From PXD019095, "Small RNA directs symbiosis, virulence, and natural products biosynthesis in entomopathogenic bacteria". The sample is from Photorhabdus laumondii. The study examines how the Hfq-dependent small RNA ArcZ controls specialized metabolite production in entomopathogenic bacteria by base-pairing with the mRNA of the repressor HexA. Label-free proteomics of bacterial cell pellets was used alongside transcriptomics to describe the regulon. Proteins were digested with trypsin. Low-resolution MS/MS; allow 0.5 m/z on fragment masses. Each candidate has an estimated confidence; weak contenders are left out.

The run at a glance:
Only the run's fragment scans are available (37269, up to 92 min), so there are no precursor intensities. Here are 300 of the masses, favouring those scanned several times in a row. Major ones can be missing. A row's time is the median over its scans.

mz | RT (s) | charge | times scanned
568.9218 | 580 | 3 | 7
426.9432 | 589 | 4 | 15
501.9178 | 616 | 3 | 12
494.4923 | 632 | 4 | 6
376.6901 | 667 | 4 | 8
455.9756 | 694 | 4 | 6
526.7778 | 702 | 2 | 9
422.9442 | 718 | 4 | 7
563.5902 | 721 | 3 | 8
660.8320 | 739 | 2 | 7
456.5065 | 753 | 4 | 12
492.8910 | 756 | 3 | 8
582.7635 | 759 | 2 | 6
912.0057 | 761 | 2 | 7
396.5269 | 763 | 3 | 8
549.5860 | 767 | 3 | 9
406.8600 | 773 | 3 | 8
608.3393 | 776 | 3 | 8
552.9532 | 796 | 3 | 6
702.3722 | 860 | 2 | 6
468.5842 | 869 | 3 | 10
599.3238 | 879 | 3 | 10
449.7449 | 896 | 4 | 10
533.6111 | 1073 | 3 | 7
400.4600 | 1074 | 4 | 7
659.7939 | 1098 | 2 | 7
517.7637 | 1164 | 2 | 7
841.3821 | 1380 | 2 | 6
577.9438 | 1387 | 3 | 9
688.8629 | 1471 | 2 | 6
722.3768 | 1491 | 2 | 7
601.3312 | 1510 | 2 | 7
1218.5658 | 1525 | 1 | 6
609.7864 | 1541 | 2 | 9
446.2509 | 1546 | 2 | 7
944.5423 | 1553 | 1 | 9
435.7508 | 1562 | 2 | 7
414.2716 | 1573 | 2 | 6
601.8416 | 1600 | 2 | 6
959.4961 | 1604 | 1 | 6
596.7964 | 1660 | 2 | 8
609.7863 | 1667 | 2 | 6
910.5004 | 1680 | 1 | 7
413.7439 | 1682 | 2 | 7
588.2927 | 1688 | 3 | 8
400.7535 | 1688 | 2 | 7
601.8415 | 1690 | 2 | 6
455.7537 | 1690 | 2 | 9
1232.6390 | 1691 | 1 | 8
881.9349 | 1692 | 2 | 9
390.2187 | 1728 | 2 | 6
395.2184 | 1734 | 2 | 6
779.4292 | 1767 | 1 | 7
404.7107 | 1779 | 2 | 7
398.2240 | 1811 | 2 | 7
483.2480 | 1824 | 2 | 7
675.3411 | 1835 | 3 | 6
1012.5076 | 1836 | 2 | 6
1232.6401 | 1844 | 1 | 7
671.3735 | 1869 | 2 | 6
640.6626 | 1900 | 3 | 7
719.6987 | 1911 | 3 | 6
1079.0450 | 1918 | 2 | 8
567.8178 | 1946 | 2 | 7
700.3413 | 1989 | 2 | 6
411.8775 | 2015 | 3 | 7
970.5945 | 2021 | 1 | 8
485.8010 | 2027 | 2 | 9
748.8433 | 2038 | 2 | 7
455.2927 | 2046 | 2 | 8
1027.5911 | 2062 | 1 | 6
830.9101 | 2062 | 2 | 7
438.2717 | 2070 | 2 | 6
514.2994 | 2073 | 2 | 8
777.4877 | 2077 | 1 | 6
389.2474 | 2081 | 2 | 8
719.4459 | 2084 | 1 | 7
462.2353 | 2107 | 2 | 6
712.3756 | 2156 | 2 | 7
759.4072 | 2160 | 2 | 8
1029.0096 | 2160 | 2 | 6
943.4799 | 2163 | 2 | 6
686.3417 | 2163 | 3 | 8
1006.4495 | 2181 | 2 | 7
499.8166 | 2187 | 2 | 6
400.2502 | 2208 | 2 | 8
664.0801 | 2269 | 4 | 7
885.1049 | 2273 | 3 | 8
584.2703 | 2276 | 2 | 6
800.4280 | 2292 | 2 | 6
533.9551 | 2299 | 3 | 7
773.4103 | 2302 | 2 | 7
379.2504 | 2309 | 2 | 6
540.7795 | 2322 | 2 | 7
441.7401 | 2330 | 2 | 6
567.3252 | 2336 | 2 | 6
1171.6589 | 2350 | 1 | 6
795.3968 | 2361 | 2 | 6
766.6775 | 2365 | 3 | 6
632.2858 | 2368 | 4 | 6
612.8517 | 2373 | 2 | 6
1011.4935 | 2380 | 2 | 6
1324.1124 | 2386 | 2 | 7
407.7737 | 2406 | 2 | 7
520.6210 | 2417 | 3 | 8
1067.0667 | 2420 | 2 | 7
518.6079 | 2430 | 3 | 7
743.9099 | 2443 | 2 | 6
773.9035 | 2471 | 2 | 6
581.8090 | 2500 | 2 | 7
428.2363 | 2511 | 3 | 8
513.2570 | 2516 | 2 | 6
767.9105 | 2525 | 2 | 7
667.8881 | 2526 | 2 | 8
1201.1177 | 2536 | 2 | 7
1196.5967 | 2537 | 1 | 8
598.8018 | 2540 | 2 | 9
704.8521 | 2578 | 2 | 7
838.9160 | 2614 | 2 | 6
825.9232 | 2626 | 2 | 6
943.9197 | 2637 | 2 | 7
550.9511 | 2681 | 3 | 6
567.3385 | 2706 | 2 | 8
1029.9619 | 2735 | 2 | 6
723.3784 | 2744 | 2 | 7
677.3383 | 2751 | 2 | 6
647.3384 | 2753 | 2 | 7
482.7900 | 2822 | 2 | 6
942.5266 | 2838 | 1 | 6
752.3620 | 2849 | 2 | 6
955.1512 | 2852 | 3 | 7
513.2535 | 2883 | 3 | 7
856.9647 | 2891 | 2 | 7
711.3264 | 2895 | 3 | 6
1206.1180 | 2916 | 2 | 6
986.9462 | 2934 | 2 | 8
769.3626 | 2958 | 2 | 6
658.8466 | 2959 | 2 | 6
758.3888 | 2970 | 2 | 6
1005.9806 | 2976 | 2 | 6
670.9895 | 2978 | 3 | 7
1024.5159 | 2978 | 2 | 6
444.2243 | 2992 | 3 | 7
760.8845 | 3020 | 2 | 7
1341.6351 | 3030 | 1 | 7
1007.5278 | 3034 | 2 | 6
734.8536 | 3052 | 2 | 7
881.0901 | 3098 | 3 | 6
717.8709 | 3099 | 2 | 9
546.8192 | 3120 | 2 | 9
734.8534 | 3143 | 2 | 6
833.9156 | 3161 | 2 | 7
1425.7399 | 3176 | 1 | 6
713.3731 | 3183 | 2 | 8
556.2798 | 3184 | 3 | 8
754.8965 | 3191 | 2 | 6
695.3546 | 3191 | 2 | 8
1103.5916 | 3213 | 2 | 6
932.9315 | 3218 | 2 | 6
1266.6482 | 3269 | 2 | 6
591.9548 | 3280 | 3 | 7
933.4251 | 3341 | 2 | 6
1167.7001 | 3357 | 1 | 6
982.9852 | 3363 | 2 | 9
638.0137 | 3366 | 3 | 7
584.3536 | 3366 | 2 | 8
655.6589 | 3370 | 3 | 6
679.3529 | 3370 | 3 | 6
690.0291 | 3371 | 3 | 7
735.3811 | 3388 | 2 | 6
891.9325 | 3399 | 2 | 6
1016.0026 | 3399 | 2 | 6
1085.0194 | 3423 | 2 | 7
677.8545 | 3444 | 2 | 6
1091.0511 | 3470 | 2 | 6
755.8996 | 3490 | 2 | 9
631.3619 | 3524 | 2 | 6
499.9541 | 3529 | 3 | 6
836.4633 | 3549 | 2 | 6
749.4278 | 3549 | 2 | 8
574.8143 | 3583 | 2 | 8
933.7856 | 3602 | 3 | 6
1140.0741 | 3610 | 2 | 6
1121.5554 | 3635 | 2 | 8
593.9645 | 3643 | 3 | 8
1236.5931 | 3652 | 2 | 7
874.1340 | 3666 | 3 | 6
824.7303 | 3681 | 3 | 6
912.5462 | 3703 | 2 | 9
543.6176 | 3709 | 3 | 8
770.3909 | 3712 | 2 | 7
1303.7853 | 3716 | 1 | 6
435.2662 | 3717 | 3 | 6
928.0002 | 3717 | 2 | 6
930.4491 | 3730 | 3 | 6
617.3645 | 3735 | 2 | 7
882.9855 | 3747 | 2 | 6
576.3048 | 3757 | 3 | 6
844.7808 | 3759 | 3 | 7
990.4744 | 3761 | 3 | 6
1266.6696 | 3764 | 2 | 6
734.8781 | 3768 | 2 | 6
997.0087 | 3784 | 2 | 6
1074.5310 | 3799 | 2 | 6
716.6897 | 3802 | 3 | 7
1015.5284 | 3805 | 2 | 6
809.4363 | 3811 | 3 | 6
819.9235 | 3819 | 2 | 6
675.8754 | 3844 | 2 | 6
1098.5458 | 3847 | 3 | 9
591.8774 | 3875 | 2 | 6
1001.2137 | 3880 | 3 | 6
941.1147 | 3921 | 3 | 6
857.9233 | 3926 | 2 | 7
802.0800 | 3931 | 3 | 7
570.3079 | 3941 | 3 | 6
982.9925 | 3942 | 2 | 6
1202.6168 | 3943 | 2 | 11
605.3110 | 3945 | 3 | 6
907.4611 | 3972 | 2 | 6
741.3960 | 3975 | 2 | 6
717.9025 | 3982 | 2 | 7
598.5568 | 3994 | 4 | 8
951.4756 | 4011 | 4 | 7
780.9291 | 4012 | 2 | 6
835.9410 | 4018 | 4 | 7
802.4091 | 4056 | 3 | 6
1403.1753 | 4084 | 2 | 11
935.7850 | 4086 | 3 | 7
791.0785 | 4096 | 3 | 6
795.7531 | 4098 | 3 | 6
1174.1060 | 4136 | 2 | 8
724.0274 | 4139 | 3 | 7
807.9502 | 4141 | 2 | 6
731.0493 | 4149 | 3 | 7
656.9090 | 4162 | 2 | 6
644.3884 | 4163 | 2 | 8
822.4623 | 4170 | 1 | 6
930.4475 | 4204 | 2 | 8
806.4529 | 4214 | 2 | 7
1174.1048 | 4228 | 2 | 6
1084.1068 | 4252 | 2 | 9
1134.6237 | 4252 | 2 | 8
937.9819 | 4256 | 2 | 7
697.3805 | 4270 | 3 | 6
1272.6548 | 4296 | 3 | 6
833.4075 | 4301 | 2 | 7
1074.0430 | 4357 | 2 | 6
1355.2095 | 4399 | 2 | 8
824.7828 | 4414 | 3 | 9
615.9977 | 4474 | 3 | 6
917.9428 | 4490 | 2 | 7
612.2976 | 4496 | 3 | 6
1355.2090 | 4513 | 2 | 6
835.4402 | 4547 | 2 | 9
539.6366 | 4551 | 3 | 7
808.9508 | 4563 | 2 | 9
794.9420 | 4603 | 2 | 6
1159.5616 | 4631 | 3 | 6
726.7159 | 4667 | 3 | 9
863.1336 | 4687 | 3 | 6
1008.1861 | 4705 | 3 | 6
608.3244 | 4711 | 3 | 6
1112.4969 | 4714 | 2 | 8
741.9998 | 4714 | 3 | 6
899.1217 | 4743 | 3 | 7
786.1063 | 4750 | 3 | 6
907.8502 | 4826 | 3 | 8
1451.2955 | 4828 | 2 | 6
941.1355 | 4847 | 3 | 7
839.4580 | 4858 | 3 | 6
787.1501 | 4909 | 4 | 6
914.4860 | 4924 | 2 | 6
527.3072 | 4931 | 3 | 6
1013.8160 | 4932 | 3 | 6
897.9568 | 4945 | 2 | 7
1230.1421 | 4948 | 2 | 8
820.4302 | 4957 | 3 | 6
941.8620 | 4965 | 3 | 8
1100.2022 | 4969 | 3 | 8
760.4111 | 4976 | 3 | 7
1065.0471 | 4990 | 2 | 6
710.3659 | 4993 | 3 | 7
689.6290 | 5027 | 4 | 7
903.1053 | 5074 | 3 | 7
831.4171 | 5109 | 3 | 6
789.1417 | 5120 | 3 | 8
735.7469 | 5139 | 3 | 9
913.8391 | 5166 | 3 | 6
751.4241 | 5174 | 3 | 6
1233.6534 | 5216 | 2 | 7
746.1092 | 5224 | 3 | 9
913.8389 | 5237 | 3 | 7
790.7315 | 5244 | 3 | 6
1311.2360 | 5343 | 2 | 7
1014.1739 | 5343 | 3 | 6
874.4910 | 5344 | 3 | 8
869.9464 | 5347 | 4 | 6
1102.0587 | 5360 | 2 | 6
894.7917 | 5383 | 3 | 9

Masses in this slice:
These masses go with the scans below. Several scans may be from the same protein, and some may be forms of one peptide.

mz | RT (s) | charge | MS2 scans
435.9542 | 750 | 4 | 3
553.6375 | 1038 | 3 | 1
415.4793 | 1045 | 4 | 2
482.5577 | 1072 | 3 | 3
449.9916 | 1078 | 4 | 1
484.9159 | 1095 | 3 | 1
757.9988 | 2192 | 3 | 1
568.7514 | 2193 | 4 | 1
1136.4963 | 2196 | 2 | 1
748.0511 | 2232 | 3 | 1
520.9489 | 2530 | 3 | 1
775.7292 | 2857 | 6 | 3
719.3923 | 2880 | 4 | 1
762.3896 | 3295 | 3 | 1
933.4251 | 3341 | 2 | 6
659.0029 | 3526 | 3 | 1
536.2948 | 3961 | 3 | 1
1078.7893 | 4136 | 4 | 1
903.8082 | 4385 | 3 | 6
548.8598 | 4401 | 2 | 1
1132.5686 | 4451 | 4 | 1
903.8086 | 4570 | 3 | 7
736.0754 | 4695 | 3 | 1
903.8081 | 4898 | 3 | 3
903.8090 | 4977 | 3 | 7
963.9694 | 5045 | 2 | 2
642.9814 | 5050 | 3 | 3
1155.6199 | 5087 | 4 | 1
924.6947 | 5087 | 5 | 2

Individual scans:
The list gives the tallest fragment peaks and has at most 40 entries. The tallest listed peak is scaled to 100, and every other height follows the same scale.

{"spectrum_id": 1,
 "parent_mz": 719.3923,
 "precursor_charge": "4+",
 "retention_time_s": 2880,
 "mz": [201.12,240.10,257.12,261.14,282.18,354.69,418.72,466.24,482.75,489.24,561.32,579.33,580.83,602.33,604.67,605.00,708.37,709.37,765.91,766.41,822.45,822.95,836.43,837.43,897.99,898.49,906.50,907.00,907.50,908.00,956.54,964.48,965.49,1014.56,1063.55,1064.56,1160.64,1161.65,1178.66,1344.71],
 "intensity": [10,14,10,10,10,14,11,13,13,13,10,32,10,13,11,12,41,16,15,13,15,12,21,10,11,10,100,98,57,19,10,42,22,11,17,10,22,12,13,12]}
Best hit: EKVMDIC[Carbamidomethyl]SSAIQPAGIILLVTGAGGVFK
Confidence in the match: high, 90%
Could also be: -
Source protein: Gluconate transporter (gntU, A0A6L9JS83)
Peak identities:
b17(2+): 907.00
b18(2+): 964.48
y15(2+): 708.37
b14(2+): 765.91
b2-18: 240.10
y5-18: 489.24
y14 or b12-18: 1344.71
b17-18(2+): 898.49
y20(2+): 956.54
b10(2+) or y6-17: 561.32

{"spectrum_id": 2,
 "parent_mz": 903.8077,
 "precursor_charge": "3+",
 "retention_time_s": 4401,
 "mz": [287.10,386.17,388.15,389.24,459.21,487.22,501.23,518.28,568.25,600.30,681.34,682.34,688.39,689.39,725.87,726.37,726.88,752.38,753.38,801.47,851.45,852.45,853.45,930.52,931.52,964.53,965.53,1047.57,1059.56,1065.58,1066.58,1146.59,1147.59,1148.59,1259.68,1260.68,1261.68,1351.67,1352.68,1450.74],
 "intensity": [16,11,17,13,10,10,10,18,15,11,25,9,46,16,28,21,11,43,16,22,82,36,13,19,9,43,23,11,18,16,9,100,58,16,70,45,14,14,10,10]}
Best hit: AMLHDIAVLTNGNVISEEIGLELEK selected as M+1
Confidence in the match: high, 90%
Could also be: -
Source protein: Chaperonin GroEL (groEL, Q7MAZ7)
Peak identities:
y10: 1146.59
b8: 851.45
y11: 1259.68
y10 M+1: 1147.59
y6: 688.39
y11 M+1: 1260.68
b9: 964.53
b7: 752.38
b8 M+1: 852.45
b14(2+): 725.87
b6: 681.34
b9 M+1: 965.53
y7: 801.47
y8: 930.52
y4: 518.28
y9: 1059.56
b7 M+1: 753.38
y6 M+1: 689.39
b10: 1065.58
b5: 568.25
y3: 389.24
b10-18: 1047.57
y4-17: 501.23
b10 M+1: 1066.58
y8 M+1: 931.52
b6 M+1: 682.34

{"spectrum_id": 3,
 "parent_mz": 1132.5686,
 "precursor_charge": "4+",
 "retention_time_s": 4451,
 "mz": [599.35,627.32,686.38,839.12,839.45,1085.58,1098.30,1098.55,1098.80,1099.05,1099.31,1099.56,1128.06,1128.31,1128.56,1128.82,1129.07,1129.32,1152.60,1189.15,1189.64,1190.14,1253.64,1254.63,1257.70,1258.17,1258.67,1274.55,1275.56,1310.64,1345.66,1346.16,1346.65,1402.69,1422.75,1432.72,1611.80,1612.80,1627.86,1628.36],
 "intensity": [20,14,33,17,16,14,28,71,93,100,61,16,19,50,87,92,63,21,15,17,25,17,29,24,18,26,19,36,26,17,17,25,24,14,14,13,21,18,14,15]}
Best hit: VESKNYTDSLNGLSISKSFLNFIMNVVVFENTDMLPDFAK
Confidence in the match: low, 55%
Could also be: HPPFFSEMTAEPEAITDIHGANILAILGDSVTTDHISPAGNIK [very low, 15%]
The evidence is split between these peptides.
Source protein: Virulence factor Evf domain-containing protein (GPY51_18755, A0A6L9JNF0), if the peptide is right
Peak identities (first sequence):
parent-18(4+): 1128.31
y23(2+): 1346.16
b24(2+): 1345.66
b25(2+): 1402.69

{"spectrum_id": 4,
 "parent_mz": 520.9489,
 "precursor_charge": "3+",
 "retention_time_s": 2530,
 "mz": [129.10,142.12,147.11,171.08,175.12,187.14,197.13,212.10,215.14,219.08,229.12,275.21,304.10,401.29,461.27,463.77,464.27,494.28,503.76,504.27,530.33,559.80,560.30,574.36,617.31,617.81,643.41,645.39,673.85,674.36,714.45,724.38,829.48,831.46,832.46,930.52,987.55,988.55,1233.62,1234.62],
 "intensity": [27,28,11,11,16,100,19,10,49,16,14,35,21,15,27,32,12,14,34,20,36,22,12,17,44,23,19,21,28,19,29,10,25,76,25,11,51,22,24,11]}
Best hit: SQIEEMKVQIEVK
Confidence in the match: very low, 30%
Could also be: LDM[Oxidation]TPSAVSKLINR [very low, 10%]
The evidence is split between these peptides.
Source protein: Uncharacterized protein (GPY51_21415, A0A6L9JUE3), if the peptide is right
Peak identities (first sequence):
y10(2+): 617.31
y11(2+): 673.85
y1-18: 129.10
y2-17: 229.12
b8-18(2+): 464.27
y1: 147.11

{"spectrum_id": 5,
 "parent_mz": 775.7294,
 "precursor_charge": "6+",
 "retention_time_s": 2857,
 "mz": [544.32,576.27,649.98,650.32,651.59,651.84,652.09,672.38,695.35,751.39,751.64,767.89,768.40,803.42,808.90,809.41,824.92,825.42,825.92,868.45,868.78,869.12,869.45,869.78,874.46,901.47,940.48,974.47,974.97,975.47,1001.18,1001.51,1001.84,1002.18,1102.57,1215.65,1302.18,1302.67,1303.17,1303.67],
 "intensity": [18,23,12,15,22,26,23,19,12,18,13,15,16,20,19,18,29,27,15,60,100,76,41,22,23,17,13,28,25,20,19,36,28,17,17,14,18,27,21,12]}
Best hit: HVAMHIAASKPEYVNPSDVPADVVDREHQIQLDIAMQSGKPR
Confidence in the match: high, 90%
Could also be: -
Peak identities:
y23(3+): 868.78
y27(3+): 1001.51
b15(2+): 824.92
b18(2+): 974.47
b5: 576.27
y8: 874.46
y7: 803.42
y6: 672.38
y23(2+): 1302.18
y5: 544.32
y10: 1102.57
b14(2+): 767.89
y11: 1215.65

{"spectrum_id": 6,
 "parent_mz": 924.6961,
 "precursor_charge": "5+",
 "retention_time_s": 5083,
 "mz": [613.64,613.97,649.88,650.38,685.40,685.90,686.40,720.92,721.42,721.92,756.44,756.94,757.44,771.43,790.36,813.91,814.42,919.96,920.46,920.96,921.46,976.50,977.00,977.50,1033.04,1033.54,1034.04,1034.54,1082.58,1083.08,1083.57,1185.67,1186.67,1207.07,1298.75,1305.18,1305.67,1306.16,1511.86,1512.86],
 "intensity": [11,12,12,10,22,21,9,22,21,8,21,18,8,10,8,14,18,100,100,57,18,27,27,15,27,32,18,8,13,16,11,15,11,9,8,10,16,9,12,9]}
Best hit: AYTVIHARPTAELQRLRYLLLLWGADNNPSEPLPPSEVYR
Confidence in the match: low, 60%
Could also be: -
Source protein: Cell shape-determining protein MreC (mreC, A0A6L9JWN9), if the peptide is right
Peak identities:
b6: 685.40
y12(2+): 685.90
b7: 756.44
a10: 1082.58

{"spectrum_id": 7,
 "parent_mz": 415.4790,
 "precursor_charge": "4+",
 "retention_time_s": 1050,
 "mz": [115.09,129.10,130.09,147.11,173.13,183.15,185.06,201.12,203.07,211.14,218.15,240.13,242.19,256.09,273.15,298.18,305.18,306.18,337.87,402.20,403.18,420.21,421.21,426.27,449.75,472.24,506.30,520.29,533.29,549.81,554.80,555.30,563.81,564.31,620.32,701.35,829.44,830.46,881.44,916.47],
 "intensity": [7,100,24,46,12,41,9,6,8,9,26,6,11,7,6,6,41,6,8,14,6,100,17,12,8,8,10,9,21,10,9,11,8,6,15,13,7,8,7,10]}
Best hit: VEVIFLQPLSEQEK
Confidence in the match: high, 90%
Could also be: -
Source protein: DUF4143 domain-containing protein (GPY51_12635, A0A6L9JNK0)
Peak identities:
y1-18: 129.10
y1: 147.11
y4: 533.29
y5: 620.32
b6: 701.35
b2-18: 211.14
b9(2+): 520.29
b10-18(2+): 554.80
y7: 830.46
b10(2+): 563.81
b2(2+): 115.09
b7: 829.44
a2: 201.12

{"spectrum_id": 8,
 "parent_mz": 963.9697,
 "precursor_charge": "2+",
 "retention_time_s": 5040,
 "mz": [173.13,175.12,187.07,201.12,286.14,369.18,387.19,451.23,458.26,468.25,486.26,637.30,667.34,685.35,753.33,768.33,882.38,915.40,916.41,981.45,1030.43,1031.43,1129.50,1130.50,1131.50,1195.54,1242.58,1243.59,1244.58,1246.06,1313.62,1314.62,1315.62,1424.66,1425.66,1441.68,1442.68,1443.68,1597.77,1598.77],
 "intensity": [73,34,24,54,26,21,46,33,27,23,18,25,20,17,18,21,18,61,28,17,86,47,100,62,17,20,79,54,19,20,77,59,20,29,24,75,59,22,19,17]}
Best hit: RNFVPAPNYAQAFM[Oxidation]ER
Confidence in the match: high, 90%
Could also be: -
Source protein: RNA helicase (hrpA, A0A6L9JGR8)
Peak identities:
y10: 1242.58
y11: 1313.62
y11 M+1: 1314.62
y10 M+1: 1243.59
y8: 1031.43
y1: 175.12
y3: 451.23
y2-18: 286.14
b6-18: 667.34
b6: 685.35

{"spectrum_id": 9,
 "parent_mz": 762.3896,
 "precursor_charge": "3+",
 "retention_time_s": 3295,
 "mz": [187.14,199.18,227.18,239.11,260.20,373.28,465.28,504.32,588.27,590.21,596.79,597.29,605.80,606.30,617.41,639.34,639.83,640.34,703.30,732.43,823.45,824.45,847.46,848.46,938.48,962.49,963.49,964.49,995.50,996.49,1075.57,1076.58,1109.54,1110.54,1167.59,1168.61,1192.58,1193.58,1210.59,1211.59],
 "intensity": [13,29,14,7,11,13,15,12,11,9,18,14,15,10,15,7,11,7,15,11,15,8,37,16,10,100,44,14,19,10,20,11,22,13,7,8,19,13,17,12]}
Best hit: QDDKFNLTELHPSDFPLLR
Confidence in the match: low, 40%
Could also be: QLEQLQGERGALDAELKAC[Carbamidomethyl]R [very low, 5%]
The evidence is split between these peptides.
Source protein: Ribosomal RNA large subunit methyltransferase J (rlmJ, A0A6L9JST6), if the peptide is right
Peak identities (first sequence):
b8: 962.49
b8 M+1: 963.49
y7: 847.46
b15(3+): 596.79
y7 M+1: 848.46
b2-17: 227.18
a5: 606.30

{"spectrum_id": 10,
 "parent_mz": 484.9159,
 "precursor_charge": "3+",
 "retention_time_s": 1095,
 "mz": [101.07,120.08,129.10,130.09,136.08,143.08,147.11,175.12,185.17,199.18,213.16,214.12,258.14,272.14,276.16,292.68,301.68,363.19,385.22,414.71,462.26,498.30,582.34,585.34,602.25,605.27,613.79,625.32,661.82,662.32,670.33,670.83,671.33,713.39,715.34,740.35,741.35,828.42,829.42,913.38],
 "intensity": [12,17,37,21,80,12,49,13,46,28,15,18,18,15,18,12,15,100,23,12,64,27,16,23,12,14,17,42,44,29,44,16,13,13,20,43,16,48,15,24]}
Best hit: DYFMETRLLHK
Confidence in the match: low, 50%
Could also be: VGDEFNKWLSEK selected as M+1 [very low, 10%]
The evidence is split between these peptides.
Source protein: Deoxyguanosinetriphosphate triphosphohydrolase (dgt, A0A6L9JRH4), if the peptide is right
Peak identities (first sequence):
immonium Y: 136.08
y1: 147.11
y1-18: 129.10
y3(2+): 199.18
b9(2+): 585.34
b6-18(2+): 385.22
immonium F: 120.08

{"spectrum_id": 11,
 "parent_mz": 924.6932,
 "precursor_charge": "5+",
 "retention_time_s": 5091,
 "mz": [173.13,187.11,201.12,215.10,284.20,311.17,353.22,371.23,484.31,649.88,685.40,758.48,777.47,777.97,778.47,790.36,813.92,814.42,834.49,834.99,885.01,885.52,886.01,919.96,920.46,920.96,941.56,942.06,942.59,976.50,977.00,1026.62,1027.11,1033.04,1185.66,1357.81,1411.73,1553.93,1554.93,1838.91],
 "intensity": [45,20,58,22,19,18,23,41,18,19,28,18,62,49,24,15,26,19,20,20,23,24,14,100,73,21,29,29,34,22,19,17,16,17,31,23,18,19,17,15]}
Best hit: unknown

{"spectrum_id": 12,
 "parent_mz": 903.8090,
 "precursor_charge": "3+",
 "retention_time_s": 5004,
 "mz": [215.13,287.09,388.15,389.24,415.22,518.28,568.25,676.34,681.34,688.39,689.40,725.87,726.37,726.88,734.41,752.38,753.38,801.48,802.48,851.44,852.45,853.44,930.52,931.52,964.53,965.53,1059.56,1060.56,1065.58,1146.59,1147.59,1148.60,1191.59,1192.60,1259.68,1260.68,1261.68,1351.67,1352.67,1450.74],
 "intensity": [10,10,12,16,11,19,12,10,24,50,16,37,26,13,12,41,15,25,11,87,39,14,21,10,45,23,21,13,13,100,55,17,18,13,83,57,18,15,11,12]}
Best hit: AMLHDIAVLTNGNVISEEIGLELEK selected as M+1
Confidence in the match: high, 90%
Could also be: -
Source protein: Chaperonin GroEL (groEL, Q7MAZ7)
Peak identities:
y10: 1146.59
b8: 851.44
y11: 1259.68
y11 M+1: 1260.68
y10 M+1: 1147.59
y6: 688.39
b9: 964.53
b7: 752.38
b8 M+1: 852.45
b14(2+): 725.87
y7: 801.48
b6: 681.34
b9 M+1: 965.53
y8: 930.52
y9: 1059.56
y4: 518.28
y6 M+1: 689.40
y3: 389.24
b7 M+1: 753.38
b10: 1065.58
y9 M+1: 1060.56
b7-18: 734.41
b5: 568.25
y7 M+1: 802.48
b13(2+): 676.34
y8 M+1: 931.52

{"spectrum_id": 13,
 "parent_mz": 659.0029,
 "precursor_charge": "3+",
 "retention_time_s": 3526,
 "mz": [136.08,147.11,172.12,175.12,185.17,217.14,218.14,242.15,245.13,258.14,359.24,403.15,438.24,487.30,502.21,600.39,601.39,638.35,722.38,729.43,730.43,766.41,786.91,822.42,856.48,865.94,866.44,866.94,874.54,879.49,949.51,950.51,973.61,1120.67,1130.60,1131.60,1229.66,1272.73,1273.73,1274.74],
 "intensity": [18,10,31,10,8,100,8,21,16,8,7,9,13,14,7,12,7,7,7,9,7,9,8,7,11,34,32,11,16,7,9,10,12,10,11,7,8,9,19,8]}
Best hit: GSTVGSSQGNVTLNAGEQLR
Confidence in the match: very low, 30%
Could also be: -
Source protein: Adhesin (GPY51_23060, A0A6L9JX79), if the peptide is right
Peak identities:
y17(2+): 865.94
b6(2+): 245.13
b10(2+): 438.24
y17-18(2+): 856.48
y19-18(2+): 950.51
y1: 175.12

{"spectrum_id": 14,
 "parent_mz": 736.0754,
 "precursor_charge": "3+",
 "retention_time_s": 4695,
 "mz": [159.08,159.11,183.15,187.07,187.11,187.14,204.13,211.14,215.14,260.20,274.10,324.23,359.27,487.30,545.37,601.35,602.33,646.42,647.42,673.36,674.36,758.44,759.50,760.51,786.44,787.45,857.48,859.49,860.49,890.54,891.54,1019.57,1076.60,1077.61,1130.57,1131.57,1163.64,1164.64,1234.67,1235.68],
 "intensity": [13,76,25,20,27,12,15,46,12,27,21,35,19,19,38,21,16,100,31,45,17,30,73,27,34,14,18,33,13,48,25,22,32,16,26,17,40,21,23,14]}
Best hit: SVPLLYNALASGEMLTSVVLK selected as M+1
Confidence in the match: high, 90%
Could also be: -
Source protein: Type VI secretion system tube protein Hcp (hcp, A0A6L9JS77)
Peak identities:
y6: 646.42
a2: 159.11
y7: 759.50
y8: 890.54
b6: 673.36
y11: 1163.64
y5: 545.37
y10: 1076.60
y6 M+1: 647.42
y2: 260.20
y7 M+1: 760.51
b2: 187.11
y8 M+1: 891.54
y12: 1234.67
y9: 1019.57
y11 M+1: 1164.64
y3: 359.27
y10 M+1: 1077.61
y12 M+1: 1235.68

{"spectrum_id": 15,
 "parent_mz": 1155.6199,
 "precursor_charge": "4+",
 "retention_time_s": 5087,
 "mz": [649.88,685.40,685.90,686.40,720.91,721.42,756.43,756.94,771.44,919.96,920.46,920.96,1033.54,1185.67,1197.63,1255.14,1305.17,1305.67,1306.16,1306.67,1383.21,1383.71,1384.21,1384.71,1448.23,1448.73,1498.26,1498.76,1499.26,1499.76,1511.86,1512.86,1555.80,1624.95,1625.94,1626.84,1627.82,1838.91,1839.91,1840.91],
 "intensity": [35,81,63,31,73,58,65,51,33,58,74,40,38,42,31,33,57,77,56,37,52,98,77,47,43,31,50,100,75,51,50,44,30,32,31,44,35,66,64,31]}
Best hit: AYTVIHARPTAELQRLRYLLLLWGADNNPSEPLPPSEVYR
Confidence in the match: low, 60%
Could also be: -
Source protein: Cell shape-determining protein MreC (mreC, A0A6L9JWN9), if the peptide is right
Peak identities:
b6: 685.40
b7: 756.43
y12(2+): 685.90

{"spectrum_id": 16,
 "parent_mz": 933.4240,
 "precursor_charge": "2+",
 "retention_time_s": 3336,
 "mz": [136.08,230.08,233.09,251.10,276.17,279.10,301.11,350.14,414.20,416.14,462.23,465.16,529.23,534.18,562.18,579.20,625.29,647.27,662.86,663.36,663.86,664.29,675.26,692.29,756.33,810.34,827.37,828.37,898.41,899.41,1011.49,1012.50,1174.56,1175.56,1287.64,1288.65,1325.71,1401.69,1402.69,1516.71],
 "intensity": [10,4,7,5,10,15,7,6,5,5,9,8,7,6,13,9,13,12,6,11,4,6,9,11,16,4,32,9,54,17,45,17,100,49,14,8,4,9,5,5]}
Best hit: YDANNIYLAAMYGETR selected as M+1
Confidence in the match: high, 90%
Could also be: -
Source protein: Porin OmpC (ompC, A0A6L9JEQ6)
Peak identities:
y10: 1174.56
y8: 898.41
y10 M+1: 1175.56
y9: 1011.49
y7: 827.37
y9 M+1: 1012.50
y8 M+1: 899.41
y6: 756.33
b2: 279.10
y11: 1287.64
y5: 625.29
a6: 663.36
y12-18(2+): 692.29
y2: 276.17
y4: 462.23
y7 M+1: 828.37
y12: 1401.69
y11 M+1: 1288.65
b3: 350.14
a2: 251.10
y12 M+1: 1402.69
y7-17: 810.34

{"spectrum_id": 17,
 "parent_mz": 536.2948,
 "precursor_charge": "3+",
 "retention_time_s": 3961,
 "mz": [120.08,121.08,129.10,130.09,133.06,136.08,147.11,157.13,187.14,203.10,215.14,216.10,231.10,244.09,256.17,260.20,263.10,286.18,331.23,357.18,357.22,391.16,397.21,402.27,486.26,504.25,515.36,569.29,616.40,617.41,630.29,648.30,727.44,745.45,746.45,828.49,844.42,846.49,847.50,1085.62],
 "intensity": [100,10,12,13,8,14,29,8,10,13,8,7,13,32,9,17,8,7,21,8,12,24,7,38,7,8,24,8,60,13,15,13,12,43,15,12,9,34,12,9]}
Best hit: GEWIVATALDVHPAK
Confidence in the match: low, 45%
Could also be: -
Source protein: Transcriptional regulator (GPY51_10330, A0A6L9JJB7), if the peptide is right
Peak identities:
y1: 147.11
y6-18: 648.30
y1-17: 130.09
y1-18: 129.10
b8: 828.49
b2: 187.14
b11-18(2+): 569.29
b4: 486.26

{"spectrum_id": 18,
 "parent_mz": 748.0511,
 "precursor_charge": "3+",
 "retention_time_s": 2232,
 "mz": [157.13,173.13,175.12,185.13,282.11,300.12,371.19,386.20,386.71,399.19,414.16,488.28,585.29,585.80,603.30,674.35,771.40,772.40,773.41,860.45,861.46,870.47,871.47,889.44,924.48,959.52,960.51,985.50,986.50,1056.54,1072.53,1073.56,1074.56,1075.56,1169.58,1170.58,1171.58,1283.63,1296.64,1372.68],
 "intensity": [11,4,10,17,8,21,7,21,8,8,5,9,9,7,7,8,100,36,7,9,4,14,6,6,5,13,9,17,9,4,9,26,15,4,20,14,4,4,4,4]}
Best hit: unidentified

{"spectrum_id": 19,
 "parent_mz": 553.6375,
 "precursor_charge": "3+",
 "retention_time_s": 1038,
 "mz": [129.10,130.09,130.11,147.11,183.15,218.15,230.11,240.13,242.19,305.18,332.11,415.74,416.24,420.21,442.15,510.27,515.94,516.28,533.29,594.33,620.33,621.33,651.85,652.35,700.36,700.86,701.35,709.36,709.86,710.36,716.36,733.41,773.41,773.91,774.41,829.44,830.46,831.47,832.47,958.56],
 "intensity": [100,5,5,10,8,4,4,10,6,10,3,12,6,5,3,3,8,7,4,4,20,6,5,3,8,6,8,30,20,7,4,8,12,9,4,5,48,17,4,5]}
Same neutral mass as scan 7, at another charge and at about the same time. Shared peaks include that scan's b6, b7, y1, y4, y5 and y7.
Best hit: VEVIFLQPLSEQEK
Confidence in the match: very high, 99%
Could also be: -
Source protein: DUF4143 domain-containing protein (GPY51_12635, A0A6L9JNK0)
Peak identities:
y1-18: 129.10
y7: 830.46
y5: 620.33
y7 M+1: 831.47
y7(2+) or b7(2+): 415.74
y1: 147.11
b6: 701.35
y6: 733.41
y4-17: 516.28
y5 M+1: 621.33
y8: 958.56
b7: 829.44
y4: 533.29

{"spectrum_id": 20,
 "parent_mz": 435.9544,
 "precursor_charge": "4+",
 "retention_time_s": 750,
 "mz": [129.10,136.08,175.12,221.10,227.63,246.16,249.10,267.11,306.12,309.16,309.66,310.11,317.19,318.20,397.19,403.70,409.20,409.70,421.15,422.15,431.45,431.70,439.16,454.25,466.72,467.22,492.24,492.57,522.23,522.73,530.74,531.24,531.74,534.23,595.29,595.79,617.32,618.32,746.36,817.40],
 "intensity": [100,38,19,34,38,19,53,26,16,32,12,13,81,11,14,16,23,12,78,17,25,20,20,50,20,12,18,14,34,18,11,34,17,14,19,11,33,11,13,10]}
Best hit: not identified

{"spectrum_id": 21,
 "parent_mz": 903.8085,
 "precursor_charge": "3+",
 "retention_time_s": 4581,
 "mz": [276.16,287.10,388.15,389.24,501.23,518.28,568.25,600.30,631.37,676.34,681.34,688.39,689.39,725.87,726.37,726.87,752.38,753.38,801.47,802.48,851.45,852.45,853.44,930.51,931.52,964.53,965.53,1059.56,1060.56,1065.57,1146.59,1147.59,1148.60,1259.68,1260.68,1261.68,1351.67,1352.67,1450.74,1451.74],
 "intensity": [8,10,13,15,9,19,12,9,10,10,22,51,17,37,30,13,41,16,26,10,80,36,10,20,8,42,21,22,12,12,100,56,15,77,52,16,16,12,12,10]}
Best hit: AMLHDIAVLTNGNVISEEIGLELEK selected as M+1
Confidence in the match: high, 90%
Could also be: -
Source protein: Chaperonin GroEL (groEL, Q7MAZ7)
Peak identities:
y10: 1146.59
b8: 851.45
y11: 1259.68
y10 M+1: 1147.59
y11 M+1: 1260.68
y6: 688.39
b9: 964.53
b7: 752.38
b14(2+): 725.87
b8 M+1: 852.45
y7: 801.47
y9: 1059.56
b6: 681.34
b9 M+1: 965.53
y8: 930.51
y4: 518.28
y6 M+1: 689.39
b7 M+1: 753.38
y3: 389.24
b5: 568.25
b10: 1065.57
y9 M+1: 1060.56
y7 M+1: 802.48
b13(2+): 676.34
y5: 631.37
y4-17: 501.23
y8 M+1: 931.52
y2: 276.16

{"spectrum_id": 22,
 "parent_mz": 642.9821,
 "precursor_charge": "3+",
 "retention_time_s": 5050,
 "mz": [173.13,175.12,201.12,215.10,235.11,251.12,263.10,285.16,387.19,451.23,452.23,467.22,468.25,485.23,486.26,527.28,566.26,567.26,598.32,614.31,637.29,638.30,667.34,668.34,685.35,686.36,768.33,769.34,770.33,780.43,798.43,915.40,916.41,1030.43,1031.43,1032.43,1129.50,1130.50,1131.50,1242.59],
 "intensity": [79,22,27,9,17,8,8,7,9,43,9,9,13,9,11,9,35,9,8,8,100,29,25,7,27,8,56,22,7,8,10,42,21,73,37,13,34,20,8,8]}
The same neutral mass as scan 8, in a different charge state and at about the same time. Recurring here: that scan's b6, y1, y3 and y10.
Best hit: RNFVPAPNYAQAFM[Oxidation]ER
Confidence in the match: high, 90%
Could also be: -
Source protein: RNA helicase (hrpA, A0A6L9JGR8)
Peak identities:
parent-18(3+): 637.29
y3: 451.23
b10(2+): 566.26
b6: 685.35
b6-18: 667.34
y1: 175.12
y3 M+1: 452.23
b6 M+1: 686.36
b5: 614.31
y10: 1242.59
y4: 598.32

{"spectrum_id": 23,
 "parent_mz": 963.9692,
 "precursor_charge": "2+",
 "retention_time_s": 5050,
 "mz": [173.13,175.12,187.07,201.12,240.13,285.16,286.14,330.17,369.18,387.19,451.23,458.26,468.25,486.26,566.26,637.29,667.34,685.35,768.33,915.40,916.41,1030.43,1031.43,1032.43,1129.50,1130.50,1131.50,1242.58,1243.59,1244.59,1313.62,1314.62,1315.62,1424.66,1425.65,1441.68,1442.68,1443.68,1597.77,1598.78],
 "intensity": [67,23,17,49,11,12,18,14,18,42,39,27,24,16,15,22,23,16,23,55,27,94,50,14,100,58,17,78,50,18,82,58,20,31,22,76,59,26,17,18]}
Same neutral mass as scan 22, in a different charge state and at about the same time. Shared peaks include scan 22's b6, b10(2+), y1, y3 and y10.
Best hit: RNFVPAPNYAQAFM[Oxidation]ER
Confidence in the match: high, 90%
Could also be: -
Source protein: RNA helicase (hrpA, A0A6L9JGR8)
Peak identities:
y11: 1313.62
y10: 1242.58
y11 M+1: 1314.62
y10 M+1: 1243.59
y8: 1031.43
y3: 451.23
b6-18: 667.34
y1: 175.12
y2-18: 286.14
b6: 685.35
b10(2+): 566.26
y8 M+1: 1032.43

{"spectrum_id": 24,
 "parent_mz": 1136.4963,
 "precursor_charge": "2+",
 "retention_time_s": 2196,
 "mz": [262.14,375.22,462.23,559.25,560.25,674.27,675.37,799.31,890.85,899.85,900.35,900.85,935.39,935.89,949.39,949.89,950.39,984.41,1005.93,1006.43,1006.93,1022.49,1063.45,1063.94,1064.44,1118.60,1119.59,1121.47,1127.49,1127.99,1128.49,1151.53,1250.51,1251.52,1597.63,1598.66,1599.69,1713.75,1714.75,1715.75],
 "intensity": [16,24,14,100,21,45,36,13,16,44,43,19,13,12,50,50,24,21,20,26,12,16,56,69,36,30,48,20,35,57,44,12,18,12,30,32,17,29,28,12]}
Best hit: AHFSYSDSAGMLSENADLNDK
Confidence in the match: high, 90%
Could also be: -
Source protein: Chromosome partition protein MukB (mukB, Q7N6B7)
Peak identities:
b20(2+): 1063.45
parent-18(2+): 1127.49
b15 M+1: 1598.66
y10: 1118.60
b15: 1597.63
b19(2+): 1005.93
y2: 262.14
b15(2+): 799.31

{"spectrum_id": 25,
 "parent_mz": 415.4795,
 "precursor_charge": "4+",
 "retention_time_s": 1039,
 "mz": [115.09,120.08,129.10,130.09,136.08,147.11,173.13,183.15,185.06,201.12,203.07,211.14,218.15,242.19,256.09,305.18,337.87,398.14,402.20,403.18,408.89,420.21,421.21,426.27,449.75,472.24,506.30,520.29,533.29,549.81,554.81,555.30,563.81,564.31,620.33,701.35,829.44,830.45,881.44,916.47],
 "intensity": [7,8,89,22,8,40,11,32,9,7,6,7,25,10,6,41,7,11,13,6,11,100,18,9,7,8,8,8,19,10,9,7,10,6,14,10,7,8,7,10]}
The same neutral mass as scan 19, at another charge and at about the same time. The peaks in common include that scan's b6, b7, y1, y4, y5 and y7.
Best hit: VEVIFLQPLSEQEK
Confidence in the match: high, 90%
Could also be: -
Source protein: DUF4143 domain-containing protein (GPY51_12635, A0A6L9JNK0)
Peak identities:
y1-18: 129.10
y1: 147.11
y4: 533.29
y5: 620.33
b10(2+): 563.81
b6: 701.35
b10-18(2+): 554.81
b9(2+): 520.29
y7: 830.45
immonium F: 120.08
b2-18: 211.14
b7: 829.44
a2: 201.12

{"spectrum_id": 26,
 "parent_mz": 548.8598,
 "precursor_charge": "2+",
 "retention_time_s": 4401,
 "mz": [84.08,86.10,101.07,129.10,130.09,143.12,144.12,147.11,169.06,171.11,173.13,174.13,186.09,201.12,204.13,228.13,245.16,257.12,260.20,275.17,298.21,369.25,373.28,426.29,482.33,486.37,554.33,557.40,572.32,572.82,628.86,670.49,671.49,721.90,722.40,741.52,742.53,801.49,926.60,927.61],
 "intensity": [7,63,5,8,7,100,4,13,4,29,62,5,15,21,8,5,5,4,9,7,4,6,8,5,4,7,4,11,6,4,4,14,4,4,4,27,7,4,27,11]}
Best hit: VKPVGEVKIK
Confidence in the match: very low, 35%
Could also be: -
Source protein: Condensation domain-containing protein (GPY51_03675, A0A6L9JG39), if the peptide is right
Peak identities:
immonium L/I: 86.10
y1: 147.11
y2: 260.20
y1-18: 129.10
b2: 228.13

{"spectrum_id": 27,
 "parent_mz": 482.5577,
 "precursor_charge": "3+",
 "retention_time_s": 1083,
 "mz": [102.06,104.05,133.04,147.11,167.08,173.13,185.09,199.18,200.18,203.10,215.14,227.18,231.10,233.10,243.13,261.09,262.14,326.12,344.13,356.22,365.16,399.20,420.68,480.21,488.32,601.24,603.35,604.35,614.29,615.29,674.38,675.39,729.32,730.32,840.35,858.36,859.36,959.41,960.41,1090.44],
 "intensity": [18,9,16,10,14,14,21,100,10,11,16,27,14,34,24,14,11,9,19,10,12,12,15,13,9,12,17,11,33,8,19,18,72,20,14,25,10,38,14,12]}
Best hit: unidentified

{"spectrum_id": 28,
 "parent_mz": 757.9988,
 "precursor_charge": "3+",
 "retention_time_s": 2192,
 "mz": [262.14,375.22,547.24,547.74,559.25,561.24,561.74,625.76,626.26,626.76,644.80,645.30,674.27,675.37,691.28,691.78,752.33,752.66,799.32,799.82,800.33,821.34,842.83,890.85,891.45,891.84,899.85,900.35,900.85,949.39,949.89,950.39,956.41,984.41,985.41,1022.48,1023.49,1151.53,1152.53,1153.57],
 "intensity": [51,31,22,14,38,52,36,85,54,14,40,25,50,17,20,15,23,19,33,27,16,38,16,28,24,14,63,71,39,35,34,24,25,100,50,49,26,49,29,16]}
Best hit: AHFSYSDSAGMLSENADLNDK
Confidence in the match: low, 45%
Could also be: TREGNDFYHEMTDSNVLDK selected as M+1 [very low, 25%]
The evidence is split between these peptides.
Source protein: Chromosome partition protein MukB (mukB, Q7N6B7), if the peptide is right
Peak identities (first sequence):
y11(2+): 625.76
y2: 262.14
b18(2+): 949.39
b15(2+): 799.32
parent-18(3+): 752.33

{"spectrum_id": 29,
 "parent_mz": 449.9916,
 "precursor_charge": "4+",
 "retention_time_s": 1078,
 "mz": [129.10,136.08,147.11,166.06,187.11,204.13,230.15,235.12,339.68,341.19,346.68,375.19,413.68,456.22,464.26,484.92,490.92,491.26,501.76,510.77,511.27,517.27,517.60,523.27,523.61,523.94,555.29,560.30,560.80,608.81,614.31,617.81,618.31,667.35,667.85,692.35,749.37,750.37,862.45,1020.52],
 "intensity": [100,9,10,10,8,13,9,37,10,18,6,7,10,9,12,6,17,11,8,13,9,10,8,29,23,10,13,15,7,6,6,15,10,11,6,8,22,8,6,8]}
Best hit: TKPHVNVGTIGHVDHGK selected as M+1
Confidence in the match: high, 90%
Could also be: -
Source protein: Elongation factor Tu 2 (tuf2, Q7MYE8)
Peak identities:
y1-18: 129.10
y15(3+): 523.27
y7: 749.37
y3: 341.19
y14(3+): 490.92
y11(2+): 560.30
y12(2+): 617.81
y10(2+): 510.77
y5: 555.29
y2: 204.13
b4: 464.26
y13(2+): 667.35
b6(2+): 339.68
y1: 147.11
y4: 456.22
b2: 230.15
y7 M+1: 750.37
y2-17: 187.11
y6: 692.35
y10: 1020.52
y10-18(2+): 501.76
y7(2+): 375.19
y6(2+): 346.68
y8: 862.45

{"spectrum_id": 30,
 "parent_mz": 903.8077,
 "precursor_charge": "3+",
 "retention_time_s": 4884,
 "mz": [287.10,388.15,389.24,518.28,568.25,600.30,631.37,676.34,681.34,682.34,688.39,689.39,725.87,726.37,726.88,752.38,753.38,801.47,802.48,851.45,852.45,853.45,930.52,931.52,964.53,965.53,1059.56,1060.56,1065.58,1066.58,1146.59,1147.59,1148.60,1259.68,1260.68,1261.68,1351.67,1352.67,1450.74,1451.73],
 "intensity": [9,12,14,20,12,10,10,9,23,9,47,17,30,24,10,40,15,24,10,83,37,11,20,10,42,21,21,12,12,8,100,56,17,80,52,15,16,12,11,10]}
Best hit: AMLHDIAVLTNGNVISEEIGLELEK selected as M+1
Confidence in the match: high, 90%
Could also be: -
Source protein: Chaperonin GroEL (groEL, Q7MAZ7)
Peak identities:
y10: 1146.59
b8: 851.45
y11: 1259.68
y10 M+1: 1147.59
y11 M+1: 1260.68
y6: 688.39
b9: 964.53
b7: 752.38
b8 M+1: 852.45
b14(2+): 725.87
y7: 801.47
b6: 681.34
y9: 1059.56
b9 M+1: 965.53
y8: 930.52
y4: 518.28
y6 M+1: 689.39
b7 M+1: 753.38
y3: 389.24
b10: 1065.58
y9 M+1: 1060.56
b5: 568.25
y8 M+1: 931.52
y7 M+1: 802.48
y5: 631.37
b13(2+): 676.34
b6 M+1: 682.34
b10 M+1: 1066.58

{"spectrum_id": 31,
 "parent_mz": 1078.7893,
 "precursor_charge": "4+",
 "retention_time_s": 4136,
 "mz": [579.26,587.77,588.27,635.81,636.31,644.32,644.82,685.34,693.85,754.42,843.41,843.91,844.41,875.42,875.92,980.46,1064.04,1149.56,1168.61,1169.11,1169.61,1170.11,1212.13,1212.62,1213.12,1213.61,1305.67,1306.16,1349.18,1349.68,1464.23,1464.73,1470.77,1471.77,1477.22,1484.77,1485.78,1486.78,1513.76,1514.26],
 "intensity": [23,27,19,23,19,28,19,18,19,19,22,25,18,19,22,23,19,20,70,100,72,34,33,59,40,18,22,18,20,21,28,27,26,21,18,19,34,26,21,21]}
Best hit: QLHAWNATHNIVTESWSPLAQGGENVFDNQLVQHLTQK selected as M+1
Confidence in the match: high, 90%
Could also be: -
Source protein: 2,5-didehydrogluconate reductase DkgA (dkgA, A0A6L9JIA6)
Peak identities:
y21(2+): 1168.61
b27-18(2+): 1485.78
y22(2+): 1212.13
b11(2+): 644.32
b10(2+): 587.77
y12: 1470.77
y12 M+1: 1471.77
y6: 754.42
b12(2+): 693.85
b5: 636.31

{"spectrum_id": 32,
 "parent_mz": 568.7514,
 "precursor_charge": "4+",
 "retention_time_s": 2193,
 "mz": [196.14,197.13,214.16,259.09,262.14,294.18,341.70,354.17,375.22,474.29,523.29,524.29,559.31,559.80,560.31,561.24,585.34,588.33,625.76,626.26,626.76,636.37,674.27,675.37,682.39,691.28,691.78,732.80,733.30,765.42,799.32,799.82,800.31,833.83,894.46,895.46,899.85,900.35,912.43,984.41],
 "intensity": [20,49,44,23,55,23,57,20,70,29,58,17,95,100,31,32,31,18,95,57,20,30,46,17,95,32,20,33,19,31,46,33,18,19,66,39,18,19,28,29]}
Best hit: AHFSYSDSAGMLSENADLNDK
Confidence in the match: high, 90%
Could also be: -
Source protein: Chromosome partition protein MukB (mukB, Q7N6B7)
Peak identities:
y10(2+): 559.80
y11(2+): 625.76
y2: 262.14
b15(2+): 799.32
y14(2+): 732.80
y8-18: 900.35
y16(2+): 833.83
b5-18: 588.33

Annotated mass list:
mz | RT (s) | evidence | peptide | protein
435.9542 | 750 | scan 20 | no label | -
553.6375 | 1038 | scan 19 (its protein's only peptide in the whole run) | VEVIFLQPLSEQEK | DUF4143 domain-containing protein (A0A6L9JNK0) (rests on one peptide)
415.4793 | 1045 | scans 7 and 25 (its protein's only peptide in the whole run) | VEVIFLQPLSEQEK | DUF4143 domain-containing protein (A0A6L9JNK0) (rests on one peptide)
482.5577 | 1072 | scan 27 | no label | -
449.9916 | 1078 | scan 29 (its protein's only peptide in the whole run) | TKPHVNVGTIGHVDHGK selected as M+1 | tuf2 (rests on one peptide)
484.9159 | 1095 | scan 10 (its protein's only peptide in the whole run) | DYFMETRLLHK (only a guess) | dgt, if the peptide is right (rests on one peptide)
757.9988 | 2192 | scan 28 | AHFSYSDSAGMLSENADLNDK (only a guess) | mukB, if the peptide is right
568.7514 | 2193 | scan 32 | AHFSYSDSAGMLSENADLNDK | mukB
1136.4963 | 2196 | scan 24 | AHFSYSDSAGMLSENADLNDK | mukB
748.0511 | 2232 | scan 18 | no label | -
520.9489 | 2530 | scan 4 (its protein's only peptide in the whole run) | SQIEEMKVQIEVK (only a guess) | Uncharacterized protein (A0A6L9JUE3), if the peptide is right (rests on one peptide)
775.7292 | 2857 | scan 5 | HVAMHIAASKPEYVNPSDVPADVVDREHQIQLDIAMQSGKPR | -
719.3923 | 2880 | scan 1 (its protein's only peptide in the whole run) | EKVMDIC[Carbamidomethyl]SSAIQPAGIILLVTGAGGVFK | gntU (rests on one peptide)
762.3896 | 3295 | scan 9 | QDDKFNLTELHPSDFPLLR (only a guess) | rlmJ, if the peptide is right
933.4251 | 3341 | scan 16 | YDANNIYLAAMYGETR selected as M+1 | ompC
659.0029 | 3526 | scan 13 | GSTVGSSQGNVTLNAGEQLR (only a guess) | Adhesin (A0A6L9JX79), if the peptide is right
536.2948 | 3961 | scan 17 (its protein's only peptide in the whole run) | GEWIVATALDVHPAK (only a guess) | Transcriptional regulator (A0A6L9JJB7), if the peptide is right (rests on one peptide)
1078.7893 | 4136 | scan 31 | QLHAWNATHNIVTESWSPLAQGGENVFDNQLVQHLTQK selected as M+1 | dkgA
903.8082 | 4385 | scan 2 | AMLHDIAVLTNGNVISEEIGLELEK selected as M+1 | groEL
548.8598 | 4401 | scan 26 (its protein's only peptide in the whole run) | VKPVGEVKIK (only a guess) | Condensation domain-containing protein (A0A6L9JG39), if the peptide is right (rests on one peptide)
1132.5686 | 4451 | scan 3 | VESKNYTDSLNGLSISKSFLNFIMNVVVFENTDMLPDFAK (uncertain) | Virulence factor Evf domain-containing protein (A0A6L9JNF0), if the peptide is right
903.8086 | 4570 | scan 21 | AMLHDIAVLTNGNVISEEIGLELEK selected as M+1 | groEL
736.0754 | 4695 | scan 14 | SVPLLYNALASGEMLTSVVLK selected as M+1 | hcp
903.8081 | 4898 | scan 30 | AMLHDIAVLTNGNVISEEIGLELEK selected as M+1 | groEL
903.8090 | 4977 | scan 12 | AMLHDIAVLTNGNVISEEIGLELEK selected as M+1 | groEL
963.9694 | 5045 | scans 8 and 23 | RNFVPAPNYAQAFM[Oxidation]ER | hrpA
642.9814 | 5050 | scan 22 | RNFVPAPNYAQAFM[Oxidation]ER | hrpA
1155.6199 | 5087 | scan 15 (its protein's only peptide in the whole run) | AYTVIHARPTAELQRLRYLLLLWGADNNPSEPLPPSEVYR (uncertain) | mreC, if the peptide is right (rests on one peptide)
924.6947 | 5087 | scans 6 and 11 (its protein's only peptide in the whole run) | AYTVIHARPTAELQRLRYLLLLWGADNNPSEPLPPSEVYR (uncertain) | mreC, if the peptide is right (rests on one peptide)